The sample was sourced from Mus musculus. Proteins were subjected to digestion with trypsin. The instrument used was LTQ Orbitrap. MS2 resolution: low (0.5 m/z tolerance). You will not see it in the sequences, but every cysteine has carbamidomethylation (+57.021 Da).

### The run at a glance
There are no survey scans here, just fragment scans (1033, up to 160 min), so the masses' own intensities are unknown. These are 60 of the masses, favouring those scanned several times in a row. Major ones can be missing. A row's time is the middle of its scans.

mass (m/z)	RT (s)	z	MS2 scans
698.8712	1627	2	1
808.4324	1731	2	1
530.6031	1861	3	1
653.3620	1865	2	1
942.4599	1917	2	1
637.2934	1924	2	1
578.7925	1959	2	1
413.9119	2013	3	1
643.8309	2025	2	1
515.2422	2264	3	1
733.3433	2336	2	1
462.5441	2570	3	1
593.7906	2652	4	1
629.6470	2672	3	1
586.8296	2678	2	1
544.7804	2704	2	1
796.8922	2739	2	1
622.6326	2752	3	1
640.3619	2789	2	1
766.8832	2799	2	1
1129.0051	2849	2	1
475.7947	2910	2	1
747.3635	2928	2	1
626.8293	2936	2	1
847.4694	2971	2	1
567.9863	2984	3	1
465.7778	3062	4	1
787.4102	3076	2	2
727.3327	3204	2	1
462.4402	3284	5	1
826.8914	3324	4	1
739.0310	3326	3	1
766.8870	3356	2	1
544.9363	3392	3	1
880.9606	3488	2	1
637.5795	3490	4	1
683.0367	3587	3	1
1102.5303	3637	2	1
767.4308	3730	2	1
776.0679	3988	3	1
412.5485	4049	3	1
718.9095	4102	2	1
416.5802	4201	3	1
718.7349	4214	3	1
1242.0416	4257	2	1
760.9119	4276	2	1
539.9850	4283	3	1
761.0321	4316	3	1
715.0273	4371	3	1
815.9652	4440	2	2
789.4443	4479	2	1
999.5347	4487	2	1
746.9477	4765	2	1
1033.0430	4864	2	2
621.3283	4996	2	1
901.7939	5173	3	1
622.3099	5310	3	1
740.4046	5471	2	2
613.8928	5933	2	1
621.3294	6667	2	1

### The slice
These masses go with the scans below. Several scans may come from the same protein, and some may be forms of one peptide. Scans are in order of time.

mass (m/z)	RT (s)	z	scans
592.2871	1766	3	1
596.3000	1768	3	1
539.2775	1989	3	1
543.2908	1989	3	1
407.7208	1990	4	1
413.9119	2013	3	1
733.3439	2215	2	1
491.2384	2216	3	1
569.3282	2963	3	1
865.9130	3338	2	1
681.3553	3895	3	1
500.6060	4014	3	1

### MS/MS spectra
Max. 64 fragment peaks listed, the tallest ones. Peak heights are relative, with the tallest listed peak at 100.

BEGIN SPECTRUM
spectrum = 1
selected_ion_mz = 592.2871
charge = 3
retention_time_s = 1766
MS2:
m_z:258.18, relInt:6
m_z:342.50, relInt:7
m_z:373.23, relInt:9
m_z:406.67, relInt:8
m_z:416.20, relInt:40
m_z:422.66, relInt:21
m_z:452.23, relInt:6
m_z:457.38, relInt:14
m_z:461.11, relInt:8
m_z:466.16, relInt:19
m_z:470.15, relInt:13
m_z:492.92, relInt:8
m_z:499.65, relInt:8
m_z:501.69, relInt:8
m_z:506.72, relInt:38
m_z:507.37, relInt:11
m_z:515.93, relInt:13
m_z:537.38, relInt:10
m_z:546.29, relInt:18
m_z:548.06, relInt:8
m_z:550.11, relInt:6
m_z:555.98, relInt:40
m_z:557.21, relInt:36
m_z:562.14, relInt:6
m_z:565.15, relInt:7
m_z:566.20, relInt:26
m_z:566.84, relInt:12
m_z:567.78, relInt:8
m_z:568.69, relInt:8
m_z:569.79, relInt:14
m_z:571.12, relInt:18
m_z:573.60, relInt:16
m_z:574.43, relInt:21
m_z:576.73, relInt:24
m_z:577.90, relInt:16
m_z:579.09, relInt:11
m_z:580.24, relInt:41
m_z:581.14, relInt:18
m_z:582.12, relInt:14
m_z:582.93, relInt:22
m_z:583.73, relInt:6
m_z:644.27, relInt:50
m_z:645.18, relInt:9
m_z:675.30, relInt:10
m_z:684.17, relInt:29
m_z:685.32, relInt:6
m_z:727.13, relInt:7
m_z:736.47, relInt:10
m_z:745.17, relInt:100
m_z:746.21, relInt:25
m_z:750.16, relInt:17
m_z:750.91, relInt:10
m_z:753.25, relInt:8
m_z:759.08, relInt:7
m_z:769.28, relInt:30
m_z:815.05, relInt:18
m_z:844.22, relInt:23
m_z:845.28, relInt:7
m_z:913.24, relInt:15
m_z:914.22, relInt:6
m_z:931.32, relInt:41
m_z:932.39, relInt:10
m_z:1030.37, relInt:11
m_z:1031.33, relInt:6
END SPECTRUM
ID: TRPESICSVTSSGHEK (0.99)
From: Pleckstrin homology domain containing, family A member 5 (Plekha5, E9Q6H8)
Annotation:
745.17 y7
644.27 y6
931.32 y9 or b8
506.72 y14+++ or b9-H2O++
684.17 b6
566.20 b10++
746.21 y7 isotope
844.22 b7 or y8
422.66 y8++ or b7++
815.05 b15++
571.12 b5
546.29 y10++
750.16 b14++ or y14-H2O++
913.24 b8-H2O or y9-H2O
470.15 y4
515.93 b9++
1030.37 b9
373.23 y7++
645.18 y6 isotope
759.08 y14++
727.13 y7-H2O
342.50 b6++
1031.33 b9 isotope
685.32 b6 isotope

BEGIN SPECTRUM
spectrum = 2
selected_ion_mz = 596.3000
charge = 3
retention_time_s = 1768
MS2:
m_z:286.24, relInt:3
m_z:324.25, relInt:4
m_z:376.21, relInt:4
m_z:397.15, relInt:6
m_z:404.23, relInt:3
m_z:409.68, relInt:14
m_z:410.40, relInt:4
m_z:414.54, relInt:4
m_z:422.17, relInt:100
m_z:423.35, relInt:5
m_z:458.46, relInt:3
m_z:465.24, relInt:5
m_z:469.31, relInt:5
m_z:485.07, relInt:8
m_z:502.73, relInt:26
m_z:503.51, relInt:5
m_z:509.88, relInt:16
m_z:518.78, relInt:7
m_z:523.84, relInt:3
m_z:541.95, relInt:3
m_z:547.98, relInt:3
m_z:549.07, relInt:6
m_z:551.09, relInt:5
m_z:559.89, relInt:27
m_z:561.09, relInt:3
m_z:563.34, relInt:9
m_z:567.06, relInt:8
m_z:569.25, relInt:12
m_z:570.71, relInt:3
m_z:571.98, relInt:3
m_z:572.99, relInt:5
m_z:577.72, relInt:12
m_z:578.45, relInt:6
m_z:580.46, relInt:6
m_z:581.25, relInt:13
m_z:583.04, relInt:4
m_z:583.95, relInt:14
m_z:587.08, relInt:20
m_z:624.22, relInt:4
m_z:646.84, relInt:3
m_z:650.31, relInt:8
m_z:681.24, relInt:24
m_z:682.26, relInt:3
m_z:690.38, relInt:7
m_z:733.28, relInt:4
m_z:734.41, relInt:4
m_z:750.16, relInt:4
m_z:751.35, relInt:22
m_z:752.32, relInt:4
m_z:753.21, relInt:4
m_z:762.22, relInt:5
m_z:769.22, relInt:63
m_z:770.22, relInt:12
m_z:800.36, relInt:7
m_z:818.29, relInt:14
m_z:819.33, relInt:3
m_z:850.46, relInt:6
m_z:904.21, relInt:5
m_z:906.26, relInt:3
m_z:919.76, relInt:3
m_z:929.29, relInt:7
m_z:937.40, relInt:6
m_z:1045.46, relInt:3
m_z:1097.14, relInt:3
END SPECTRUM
ID: TR(+6.02)PESICSVTSSGHEK(+6.02) (0.99)
From: Pleckstrin homology domain containing, family A member 5 (Plekha5, E9Q6H8)
Annotation:
502.73 b14+++ or y14-H2O+++
751.35 y7
509.88 b9-H2O++
818.29 b15++
569.25 b10++
563.34 y5
650.31 y6
518.78 b9++
690.38 b6
752.32 y7 isotope

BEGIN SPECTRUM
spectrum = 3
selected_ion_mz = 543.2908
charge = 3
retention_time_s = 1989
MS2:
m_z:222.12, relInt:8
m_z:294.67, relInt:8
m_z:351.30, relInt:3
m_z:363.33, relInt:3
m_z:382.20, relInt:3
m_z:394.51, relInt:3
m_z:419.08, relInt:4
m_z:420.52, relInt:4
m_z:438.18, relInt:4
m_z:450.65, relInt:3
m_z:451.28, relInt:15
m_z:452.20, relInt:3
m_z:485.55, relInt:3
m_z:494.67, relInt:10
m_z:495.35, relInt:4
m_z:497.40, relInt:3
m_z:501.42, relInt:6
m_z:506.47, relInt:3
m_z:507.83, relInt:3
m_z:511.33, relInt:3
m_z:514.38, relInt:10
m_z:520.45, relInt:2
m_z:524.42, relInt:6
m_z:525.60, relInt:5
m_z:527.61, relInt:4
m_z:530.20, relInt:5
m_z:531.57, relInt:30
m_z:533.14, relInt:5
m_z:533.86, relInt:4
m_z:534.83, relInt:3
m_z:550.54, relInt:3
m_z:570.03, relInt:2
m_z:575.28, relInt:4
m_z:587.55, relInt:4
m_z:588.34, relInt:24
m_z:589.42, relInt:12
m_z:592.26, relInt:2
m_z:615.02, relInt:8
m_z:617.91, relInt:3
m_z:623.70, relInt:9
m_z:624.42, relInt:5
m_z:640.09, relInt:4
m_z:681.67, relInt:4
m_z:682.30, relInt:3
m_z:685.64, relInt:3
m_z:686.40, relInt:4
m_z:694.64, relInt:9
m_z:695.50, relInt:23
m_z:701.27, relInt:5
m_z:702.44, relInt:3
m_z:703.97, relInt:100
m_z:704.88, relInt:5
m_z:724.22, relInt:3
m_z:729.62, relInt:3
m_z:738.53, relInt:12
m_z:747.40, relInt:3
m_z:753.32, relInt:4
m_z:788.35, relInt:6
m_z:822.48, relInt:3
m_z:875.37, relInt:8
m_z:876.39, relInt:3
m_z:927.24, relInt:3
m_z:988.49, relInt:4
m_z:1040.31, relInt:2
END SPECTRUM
ID: SK(+6.02)CEELSSLHGQLK(+6.02) (0.99)
From: Ribosome-binding protein 1 (Rrbp1, Q99PL5)
Annotation:
703.97 y12++
588.34 y5
451.28 y4
738.53 b13++
514.38 y13+++
494.67 y9++
623.70 y11++
694.64 y12-H2O++
875.37 y8
294.67 y5++
222.12 b2
788.35 y7
701.27 y6
438.18 y8++
988.49 y9
640.09 b5
753.32 b6
382.20 b3
927.24 b8
452.20 y4 isotope
876.39 y8 isotope
702.44 y6 isotope
617.91 b11++
1040.31 b9

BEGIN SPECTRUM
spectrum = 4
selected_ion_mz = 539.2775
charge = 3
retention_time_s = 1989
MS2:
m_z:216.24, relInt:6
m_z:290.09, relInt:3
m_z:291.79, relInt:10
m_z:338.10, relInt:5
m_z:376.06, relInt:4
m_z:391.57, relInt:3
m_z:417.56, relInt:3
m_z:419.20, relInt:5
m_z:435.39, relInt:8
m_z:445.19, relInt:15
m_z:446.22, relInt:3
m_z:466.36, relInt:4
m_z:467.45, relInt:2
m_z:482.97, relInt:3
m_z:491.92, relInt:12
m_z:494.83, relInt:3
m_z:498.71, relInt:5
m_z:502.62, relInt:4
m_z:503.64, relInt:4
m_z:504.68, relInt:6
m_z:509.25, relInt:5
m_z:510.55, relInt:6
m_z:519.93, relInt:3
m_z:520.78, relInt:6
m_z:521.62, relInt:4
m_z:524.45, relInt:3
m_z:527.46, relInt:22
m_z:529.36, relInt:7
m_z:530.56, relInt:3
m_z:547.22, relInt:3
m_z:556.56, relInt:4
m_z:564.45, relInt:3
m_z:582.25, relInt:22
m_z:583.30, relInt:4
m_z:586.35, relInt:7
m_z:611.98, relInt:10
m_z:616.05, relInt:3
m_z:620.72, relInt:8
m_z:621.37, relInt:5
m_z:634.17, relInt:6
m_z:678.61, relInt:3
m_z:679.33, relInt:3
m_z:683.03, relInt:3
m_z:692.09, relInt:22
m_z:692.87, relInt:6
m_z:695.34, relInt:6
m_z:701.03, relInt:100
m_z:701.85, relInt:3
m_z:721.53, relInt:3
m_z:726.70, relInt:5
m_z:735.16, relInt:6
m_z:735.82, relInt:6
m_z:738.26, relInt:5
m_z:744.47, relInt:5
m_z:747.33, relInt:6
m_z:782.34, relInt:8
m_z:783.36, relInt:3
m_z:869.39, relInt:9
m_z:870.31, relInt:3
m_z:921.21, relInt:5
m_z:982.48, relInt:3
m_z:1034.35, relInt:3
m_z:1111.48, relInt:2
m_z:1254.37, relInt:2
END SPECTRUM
ID: SKCEELSSLHGQLK (0.99)
From: Ribosome-binding protein 1 (Rrbp1, Q99PL5)
Annotation:
701.03 y12++
582.25 y5
692.09 y12-H2O++ or y12-NH3++
445.19 y4
491.92 y9++
291.79 y5++
611.98 y11-H2O++
869.39 y8
435.39 y8++
620.72 y11++
782.34 y7
586.35 b10++
747.33 b6
695.34 y6
634.17 b5
376.06 b3
583.30 y5 isotope
1034.35 b9
870.31 y8 isotope
783.36 y7 isotope
446.22 y4 isotope
982.48 y9
1111.48 y10

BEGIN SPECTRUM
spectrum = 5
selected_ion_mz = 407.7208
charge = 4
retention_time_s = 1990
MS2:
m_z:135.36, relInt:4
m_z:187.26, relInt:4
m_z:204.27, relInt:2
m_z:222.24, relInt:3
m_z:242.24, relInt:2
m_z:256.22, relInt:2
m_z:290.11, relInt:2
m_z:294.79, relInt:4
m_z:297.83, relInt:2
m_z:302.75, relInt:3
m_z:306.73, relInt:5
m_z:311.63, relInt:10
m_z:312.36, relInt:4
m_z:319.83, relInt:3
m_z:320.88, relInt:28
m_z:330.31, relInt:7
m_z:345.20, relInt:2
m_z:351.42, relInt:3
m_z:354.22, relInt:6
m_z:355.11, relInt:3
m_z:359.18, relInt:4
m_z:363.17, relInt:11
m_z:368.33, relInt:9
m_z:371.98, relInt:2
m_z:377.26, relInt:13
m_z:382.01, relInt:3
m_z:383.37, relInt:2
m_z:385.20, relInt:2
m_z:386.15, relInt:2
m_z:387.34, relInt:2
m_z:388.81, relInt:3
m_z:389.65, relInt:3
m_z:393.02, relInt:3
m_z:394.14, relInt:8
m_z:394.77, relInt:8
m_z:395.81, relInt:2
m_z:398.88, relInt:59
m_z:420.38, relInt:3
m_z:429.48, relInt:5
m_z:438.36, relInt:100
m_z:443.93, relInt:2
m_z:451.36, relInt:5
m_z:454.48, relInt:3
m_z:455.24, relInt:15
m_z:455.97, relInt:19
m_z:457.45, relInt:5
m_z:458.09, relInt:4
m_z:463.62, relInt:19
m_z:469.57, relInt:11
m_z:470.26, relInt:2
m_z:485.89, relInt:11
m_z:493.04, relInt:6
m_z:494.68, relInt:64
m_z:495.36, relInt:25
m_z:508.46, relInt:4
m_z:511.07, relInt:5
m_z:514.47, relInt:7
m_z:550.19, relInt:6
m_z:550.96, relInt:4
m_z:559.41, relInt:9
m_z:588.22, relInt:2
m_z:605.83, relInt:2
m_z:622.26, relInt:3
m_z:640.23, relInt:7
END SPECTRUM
The same neutral mass as scan 3, in a different charge state and at about the same time. The peaks in common include that scan's b2, b5, y4, y8++ and y9++.
ID: SK(+6.02)CEELSSLHGQLK(+6.02) (0.99)
From: Ribosome-binding protein 1 (Rrbp1, Q99PL5)
Annotation:
438.36 y8++
494.68 y9++
320.88 b5++
455.24 b8-H2O++ or b12+++
377.26 b6++ or y3-NH3
485.89 y9-H2O++
559.41 y10++
640.23 b5
354.22 a3
451.36 y4
222.24 b2

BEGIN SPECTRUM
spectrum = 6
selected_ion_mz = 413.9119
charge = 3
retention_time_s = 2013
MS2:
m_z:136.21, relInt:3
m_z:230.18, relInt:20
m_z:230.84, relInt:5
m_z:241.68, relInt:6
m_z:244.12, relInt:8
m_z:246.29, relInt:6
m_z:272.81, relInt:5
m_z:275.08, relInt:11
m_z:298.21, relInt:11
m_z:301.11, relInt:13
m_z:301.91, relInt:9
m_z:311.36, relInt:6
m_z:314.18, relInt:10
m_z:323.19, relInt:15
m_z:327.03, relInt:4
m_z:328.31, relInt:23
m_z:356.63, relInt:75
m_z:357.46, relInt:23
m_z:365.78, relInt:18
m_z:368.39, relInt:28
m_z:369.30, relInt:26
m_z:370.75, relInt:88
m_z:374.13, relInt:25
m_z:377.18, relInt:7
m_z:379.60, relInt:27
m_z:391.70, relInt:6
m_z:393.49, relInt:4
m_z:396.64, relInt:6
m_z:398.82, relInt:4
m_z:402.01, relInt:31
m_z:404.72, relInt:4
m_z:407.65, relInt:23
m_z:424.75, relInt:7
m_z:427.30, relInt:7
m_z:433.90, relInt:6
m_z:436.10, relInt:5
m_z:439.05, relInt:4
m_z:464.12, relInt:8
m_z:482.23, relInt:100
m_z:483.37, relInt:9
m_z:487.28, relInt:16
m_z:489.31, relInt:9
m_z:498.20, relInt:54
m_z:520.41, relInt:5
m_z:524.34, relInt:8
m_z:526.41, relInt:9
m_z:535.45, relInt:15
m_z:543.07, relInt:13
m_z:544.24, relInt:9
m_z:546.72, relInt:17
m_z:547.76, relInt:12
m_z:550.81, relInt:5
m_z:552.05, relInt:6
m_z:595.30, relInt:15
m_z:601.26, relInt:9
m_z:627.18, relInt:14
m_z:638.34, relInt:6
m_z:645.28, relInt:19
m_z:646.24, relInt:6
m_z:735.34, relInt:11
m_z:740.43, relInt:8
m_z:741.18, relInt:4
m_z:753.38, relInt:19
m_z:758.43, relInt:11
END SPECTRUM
ID: HHVLGTIITDK(+6.02) (0.99)
From: BOS complex subunit NOMO1 (Nomo1, Q6GQT9)
Annotation:
482.23 y4
370.75 b7-H2O++
368.39 y10+++ or y7-H2O++
379.60 b7++
374.13 b3
645.28 b6
753.38 y7
487.28 b4 or b9++
323.19 b6++
595.30 y5
535.45 b10-H2O++
298.21 y5++
275.08 b2
758.43 b7
314.18 b6-H2O++
244.12 b4++
377.18 y7++
424.75 y8-H2O++
433.90 y8++
241.68 y4++
646.24 b6 isotope
272.81 b5++

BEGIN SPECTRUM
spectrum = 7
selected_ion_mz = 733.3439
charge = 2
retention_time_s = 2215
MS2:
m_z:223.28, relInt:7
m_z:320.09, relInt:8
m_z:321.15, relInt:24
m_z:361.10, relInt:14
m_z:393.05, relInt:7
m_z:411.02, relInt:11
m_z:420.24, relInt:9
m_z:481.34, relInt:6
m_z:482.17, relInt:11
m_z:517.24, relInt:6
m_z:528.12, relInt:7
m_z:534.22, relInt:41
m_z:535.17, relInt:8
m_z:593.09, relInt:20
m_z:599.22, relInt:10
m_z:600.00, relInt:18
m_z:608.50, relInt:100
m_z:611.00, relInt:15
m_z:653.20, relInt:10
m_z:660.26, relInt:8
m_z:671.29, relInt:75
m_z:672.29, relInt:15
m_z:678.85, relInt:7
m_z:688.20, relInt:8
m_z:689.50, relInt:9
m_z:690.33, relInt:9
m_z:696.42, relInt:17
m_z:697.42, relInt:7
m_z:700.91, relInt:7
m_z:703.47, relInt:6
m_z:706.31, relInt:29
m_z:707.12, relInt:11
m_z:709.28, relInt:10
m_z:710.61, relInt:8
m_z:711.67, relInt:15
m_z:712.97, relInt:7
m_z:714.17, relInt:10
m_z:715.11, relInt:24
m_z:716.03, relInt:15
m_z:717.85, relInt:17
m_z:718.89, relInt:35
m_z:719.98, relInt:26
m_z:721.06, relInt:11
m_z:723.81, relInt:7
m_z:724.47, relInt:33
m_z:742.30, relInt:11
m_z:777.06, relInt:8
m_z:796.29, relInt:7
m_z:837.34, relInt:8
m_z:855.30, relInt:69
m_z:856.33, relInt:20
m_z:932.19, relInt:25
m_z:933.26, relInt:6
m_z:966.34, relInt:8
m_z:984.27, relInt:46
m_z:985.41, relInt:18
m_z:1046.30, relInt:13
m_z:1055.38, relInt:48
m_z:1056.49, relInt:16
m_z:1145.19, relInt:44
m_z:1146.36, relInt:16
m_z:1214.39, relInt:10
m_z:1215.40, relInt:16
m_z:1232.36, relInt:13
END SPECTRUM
ID: SYCAEIAHNVSSK (0.99)
From: Large ribosomal subunit protein eL32 (Rpl32, P62911)
Annotation:
608.50 y11++
671.29 y6
855.30 y8
1055.38 y10
984.27 y9
1145.19 b10
534.22 y5
724.47 prec-H2O++
932.19 b8
321.15 y3
856.33 y8 isotope
593.09 b5-H2O
985.41 y9 isotope
1146.36 b10 isotope
1215.40 y11
1056.49 y10 isotope
611.00 b5
672.29 y6 isotope
1232.36 b11
1046.30 b9
742.30 y7
482.17 b4
411.02 b3
1214.39 b11-H2O
653.20 y6-H2O
420.24 y4
966.34 y9-H2O
777.06 b7-H2O
837.34 y8-H2O
535.17 y5 isotope
660.26 b12++
393.05 b3-H2O
528.12 y10++
933.26 b8 isotope
517.24 y5-NH3

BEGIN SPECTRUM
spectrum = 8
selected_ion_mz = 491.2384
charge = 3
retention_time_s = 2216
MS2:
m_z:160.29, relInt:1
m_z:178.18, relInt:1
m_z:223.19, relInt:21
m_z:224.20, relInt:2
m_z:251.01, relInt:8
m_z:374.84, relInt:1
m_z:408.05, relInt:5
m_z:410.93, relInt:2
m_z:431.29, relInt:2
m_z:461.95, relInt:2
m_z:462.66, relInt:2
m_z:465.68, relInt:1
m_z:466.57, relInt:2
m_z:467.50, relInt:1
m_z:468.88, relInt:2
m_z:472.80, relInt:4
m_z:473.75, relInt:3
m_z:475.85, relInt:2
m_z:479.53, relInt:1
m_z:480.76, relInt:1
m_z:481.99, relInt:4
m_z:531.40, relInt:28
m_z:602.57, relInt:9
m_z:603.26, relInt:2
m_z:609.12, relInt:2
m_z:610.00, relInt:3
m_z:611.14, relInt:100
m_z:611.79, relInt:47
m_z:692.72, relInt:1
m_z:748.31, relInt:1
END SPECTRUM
Compared with scan 7, this peptide measures about 6.02 Da heavier. Recurring here: that scan's b3, b4 and b5. Shifted by that mass, divided by the ion's charge: that scan's y7 to 748.31, y10++ to 531.40, y11++ to 611.79.
ID: SYCAEIAHNVSSK(+6.02) (0.99)
From: Large ribosomal subunit protein eL32 (Rpl32, P62911)
Annotation:
611.14 b5
611.79 y11++
531.40 y10++
223.19 y2-NH3 or a2
602.57 y11-H2O++ or y11-NH3++
251.01 b2
481.99 b4
431.29 y8++
466.57 b8++
410.93 b3
748.31 y7

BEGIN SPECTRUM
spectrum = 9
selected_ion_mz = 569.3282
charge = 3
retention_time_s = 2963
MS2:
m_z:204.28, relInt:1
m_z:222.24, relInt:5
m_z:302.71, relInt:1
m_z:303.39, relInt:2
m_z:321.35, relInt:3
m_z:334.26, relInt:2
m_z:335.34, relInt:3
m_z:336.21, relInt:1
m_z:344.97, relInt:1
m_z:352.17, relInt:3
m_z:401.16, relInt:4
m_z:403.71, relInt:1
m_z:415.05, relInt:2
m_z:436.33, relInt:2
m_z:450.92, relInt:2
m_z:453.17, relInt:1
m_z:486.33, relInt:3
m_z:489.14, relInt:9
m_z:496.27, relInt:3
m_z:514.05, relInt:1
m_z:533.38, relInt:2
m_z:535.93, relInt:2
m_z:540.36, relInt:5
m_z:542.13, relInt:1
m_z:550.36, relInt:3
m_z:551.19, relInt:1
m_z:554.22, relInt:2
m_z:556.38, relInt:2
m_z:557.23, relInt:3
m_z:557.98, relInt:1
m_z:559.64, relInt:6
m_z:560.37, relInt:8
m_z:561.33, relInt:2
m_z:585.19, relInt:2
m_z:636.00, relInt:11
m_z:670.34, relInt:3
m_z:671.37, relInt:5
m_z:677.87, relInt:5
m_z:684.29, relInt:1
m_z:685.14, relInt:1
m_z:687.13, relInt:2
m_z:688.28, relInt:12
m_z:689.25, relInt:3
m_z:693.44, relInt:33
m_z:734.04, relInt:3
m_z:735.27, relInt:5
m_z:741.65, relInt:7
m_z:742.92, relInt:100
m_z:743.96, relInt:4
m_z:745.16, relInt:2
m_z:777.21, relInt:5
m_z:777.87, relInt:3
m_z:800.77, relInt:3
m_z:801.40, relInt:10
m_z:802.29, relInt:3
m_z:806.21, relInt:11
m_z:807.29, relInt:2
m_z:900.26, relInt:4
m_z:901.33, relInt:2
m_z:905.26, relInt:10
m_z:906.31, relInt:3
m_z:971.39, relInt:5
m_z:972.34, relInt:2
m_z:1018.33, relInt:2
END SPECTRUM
ID: SK(+6.02)VDEAVAVLQAHQAK(+6.02) (0.99)
From: Polyadenylate-binding protein 1 (Pabpc1, P29341)
Annotation:
742.92 y14++
693.44 y13++
688.28 y6
806.21 b8
636.00 y12++ or b6
801.40 y7
905.26 b9
489.14 y4
560.37 y5
677.87 b13++
971.39 y9
735.27 b7
777.21 b15++
401.16 y7++
486.33 y9++
906.31 b9 isotope
689.25 y6 isotope
352.17 y3
802.29 y7 isotope
450.92 y8++
972.34 y9 isotope
807.29 b8 isotope
535.93 y10++
561.33 y5 isotope

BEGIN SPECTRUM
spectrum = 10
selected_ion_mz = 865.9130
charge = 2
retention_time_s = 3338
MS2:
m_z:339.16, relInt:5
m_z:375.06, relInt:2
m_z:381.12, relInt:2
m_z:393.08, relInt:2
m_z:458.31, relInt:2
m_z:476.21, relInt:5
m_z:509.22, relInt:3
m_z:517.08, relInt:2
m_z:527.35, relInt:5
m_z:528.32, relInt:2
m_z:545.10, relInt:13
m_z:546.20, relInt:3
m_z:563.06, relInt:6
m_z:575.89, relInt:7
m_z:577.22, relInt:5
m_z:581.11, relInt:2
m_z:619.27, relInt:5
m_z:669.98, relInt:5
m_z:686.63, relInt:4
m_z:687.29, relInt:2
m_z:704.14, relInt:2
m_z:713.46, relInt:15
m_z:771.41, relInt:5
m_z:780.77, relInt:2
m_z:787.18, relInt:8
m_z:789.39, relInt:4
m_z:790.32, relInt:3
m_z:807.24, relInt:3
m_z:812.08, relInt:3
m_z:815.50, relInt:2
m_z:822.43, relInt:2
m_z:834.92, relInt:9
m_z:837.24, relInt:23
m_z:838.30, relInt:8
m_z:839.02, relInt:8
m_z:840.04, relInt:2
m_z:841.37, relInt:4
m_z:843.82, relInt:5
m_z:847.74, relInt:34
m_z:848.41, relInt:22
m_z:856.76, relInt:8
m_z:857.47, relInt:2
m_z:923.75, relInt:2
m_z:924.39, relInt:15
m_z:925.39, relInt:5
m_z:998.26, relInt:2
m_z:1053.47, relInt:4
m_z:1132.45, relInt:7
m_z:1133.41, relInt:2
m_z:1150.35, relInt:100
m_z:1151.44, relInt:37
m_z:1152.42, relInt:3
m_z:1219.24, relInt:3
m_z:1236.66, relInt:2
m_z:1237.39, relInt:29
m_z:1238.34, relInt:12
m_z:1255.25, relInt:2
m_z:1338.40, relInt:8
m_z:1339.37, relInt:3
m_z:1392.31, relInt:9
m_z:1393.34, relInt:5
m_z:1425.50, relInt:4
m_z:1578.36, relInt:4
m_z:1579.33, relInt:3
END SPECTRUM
ID: TGFSTSPESPYTHWK(+6.02) (0.99)
From: Protein arginine N-methyltransferase 1 (Prmt1, Q9JIF0)
Annotation:
1150.35 y9
1151.44 y9 isotope
1237.39 y10
837.24 y6
713.46 y12++
924.39 y7
1238.34 y10 isotope
1392.31 b13
856.76 prec-H2O++
787.18 y13++
838.30 y6 isotope
1338.40 y11
1132.45 y9-H2O
563.06 b6-H2O
339.16 y2
925.39 y7 isotope
577.22 y4
1393.34 b13 isotope
619.27 y10++
1425.50 y12
1578.36 b14
1053.47 y8
1339.37 y11 isotope
1579.33 b14 isotope
807.24 b8
393.08 b4
581.11 b6
1255.25 b12
375.06 b4-H2O

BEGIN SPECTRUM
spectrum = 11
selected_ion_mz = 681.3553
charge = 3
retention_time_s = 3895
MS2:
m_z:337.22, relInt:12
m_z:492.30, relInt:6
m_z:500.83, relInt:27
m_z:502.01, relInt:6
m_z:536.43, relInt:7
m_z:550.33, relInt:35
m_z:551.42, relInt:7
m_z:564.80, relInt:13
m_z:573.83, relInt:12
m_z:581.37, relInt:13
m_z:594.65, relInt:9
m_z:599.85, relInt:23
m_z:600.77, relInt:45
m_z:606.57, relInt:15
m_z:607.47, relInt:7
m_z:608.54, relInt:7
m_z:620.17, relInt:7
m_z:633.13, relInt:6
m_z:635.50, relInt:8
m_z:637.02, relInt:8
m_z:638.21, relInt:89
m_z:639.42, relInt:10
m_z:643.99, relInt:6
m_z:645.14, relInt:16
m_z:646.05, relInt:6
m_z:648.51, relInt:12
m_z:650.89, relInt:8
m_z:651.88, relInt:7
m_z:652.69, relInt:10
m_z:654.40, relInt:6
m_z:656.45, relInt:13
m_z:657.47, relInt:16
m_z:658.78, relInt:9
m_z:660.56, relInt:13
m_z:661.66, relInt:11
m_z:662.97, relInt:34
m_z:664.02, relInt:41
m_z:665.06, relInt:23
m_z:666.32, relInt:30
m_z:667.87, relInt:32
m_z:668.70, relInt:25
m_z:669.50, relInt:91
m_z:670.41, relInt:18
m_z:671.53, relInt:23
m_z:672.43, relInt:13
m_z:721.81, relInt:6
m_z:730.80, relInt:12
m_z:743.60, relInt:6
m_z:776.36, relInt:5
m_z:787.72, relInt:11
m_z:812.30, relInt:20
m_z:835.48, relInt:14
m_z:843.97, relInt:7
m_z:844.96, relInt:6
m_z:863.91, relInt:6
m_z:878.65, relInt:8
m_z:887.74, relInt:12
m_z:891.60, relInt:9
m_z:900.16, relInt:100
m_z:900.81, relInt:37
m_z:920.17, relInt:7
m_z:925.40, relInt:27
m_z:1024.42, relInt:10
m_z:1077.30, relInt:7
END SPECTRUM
ID: QNPQNIGEHVLTCTLSPK(+6.02) (0.99)
From: Zinc finger protein 638 (Znf638, Q61464)
Annotation:
900.16 y16++
600.77 y16+++
550.33 b10-H2O++
666.32 b12++
500.83 b9-H2O++
925.40 y8
812.30 y7
657.47 b12-H2O++
581.37 y10++
730.80 y13++
337.22 y3
1024.42 y9
637.02 y11-H2O++

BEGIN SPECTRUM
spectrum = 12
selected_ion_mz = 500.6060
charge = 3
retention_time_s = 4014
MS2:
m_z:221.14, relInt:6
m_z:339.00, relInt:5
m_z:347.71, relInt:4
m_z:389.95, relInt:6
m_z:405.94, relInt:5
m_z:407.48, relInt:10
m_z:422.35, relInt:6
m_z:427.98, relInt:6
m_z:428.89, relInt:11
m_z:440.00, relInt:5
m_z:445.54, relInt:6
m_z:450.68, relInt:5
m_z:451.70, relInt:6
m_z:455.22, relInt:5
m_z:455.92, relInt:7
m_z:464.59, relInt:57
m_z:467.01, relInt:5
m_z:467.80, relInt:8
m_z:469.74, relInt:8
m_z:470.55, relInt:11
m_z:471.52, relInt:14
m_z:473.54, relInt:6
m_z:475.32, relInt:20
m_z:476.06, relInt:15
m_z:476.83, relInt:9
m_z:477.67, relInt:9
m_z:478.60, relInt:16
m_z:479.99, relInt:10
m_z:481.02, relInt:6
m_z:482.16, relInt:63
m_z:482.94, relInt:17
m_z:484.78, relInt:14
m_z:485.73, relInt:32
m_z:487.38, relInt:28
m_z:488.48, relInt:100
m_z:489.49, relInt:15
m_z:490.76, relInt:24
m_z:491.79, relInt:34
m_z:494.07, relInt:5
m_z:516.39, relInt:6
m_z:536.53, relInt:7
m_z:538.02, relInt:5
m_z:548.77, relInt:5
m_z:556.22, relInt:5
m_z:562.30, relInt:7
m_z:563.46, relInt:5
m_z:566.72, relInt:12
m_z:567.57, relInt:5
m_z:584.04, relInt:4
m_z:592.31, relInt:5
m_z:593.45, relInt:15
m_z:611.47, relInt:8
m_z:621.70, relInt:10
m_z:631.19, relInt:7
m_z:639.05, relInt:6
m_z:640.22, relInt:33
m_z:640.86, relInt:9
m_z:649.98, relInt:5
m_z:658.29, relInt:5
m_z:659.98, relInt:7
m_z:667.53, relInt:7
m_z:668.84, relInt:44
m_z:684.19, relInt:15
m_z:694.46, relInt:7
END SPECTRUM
ID: YGFTHLSTGELLR(+6.02) (0.99)
From: Adenylate kinase isoenzyme 5 (Ak5, Q920P5)
Annotation:
668.84 y12++
640.22 y11++
593.45 y5
566.72 y10++
407.48 y3
694.46 y6
221.14 b2

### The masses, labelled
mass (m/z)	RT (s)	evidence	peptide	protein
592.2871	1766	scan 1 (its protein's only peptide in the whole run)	TRPESICSVTSSGHEK	Plekha5 (rests on one peptide)
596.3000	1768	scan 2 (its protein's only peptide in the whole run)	TR(+6.02)PESICSVTSSGHEK(+6.02)	Plekha5 (rests on one peptide)
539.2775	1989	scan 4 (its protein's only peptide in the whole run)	SKCEELSSLHGQLK	Rrbp1 (rests on one peptide)
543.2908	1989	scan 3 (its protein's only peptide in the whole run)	SK(+6.02)CEELSSLHGQLK(+6.02)	Rrbp1 (rests on one peptide)
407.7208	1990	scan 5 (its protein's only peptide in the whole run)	SK(+6.02)CEELSSLHGQLK(+6.02)	Rrbp1 (rests on one peptide)
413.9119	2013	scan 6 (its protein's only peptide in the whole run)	HHVLGTIITDK(+6.02)	Nomo1 (rests on one peptide)
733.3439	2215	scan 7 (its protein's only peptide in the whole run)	SYCAEIAHNVSSK	Rpl32 (rests on one peptide)
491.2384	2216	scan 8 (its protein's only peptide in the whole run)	SYCAEIAHNVSSK(+6.02)	Rpl32 (rests on one peptide)
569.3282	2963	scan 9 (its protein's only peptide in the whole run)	SK(+6.02)VDEAVAVLQAHQAK(+6.02)	Pabpc1 (rests on one peptide)
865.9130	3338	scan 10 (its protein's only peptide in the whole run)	TGFSTSPESPYTHWK(+6.02)	Prmt1 (rests on one peptide)
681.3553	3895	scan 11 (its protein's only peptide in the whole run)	QNPQNIGEHVLTCTLSPK(+6.02)	Znf638 (rests on one peptide)
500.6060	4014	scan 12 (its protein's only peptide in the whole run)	YGFTHLSTGELLR(+6.02)	Ak5 (rests on one peptide)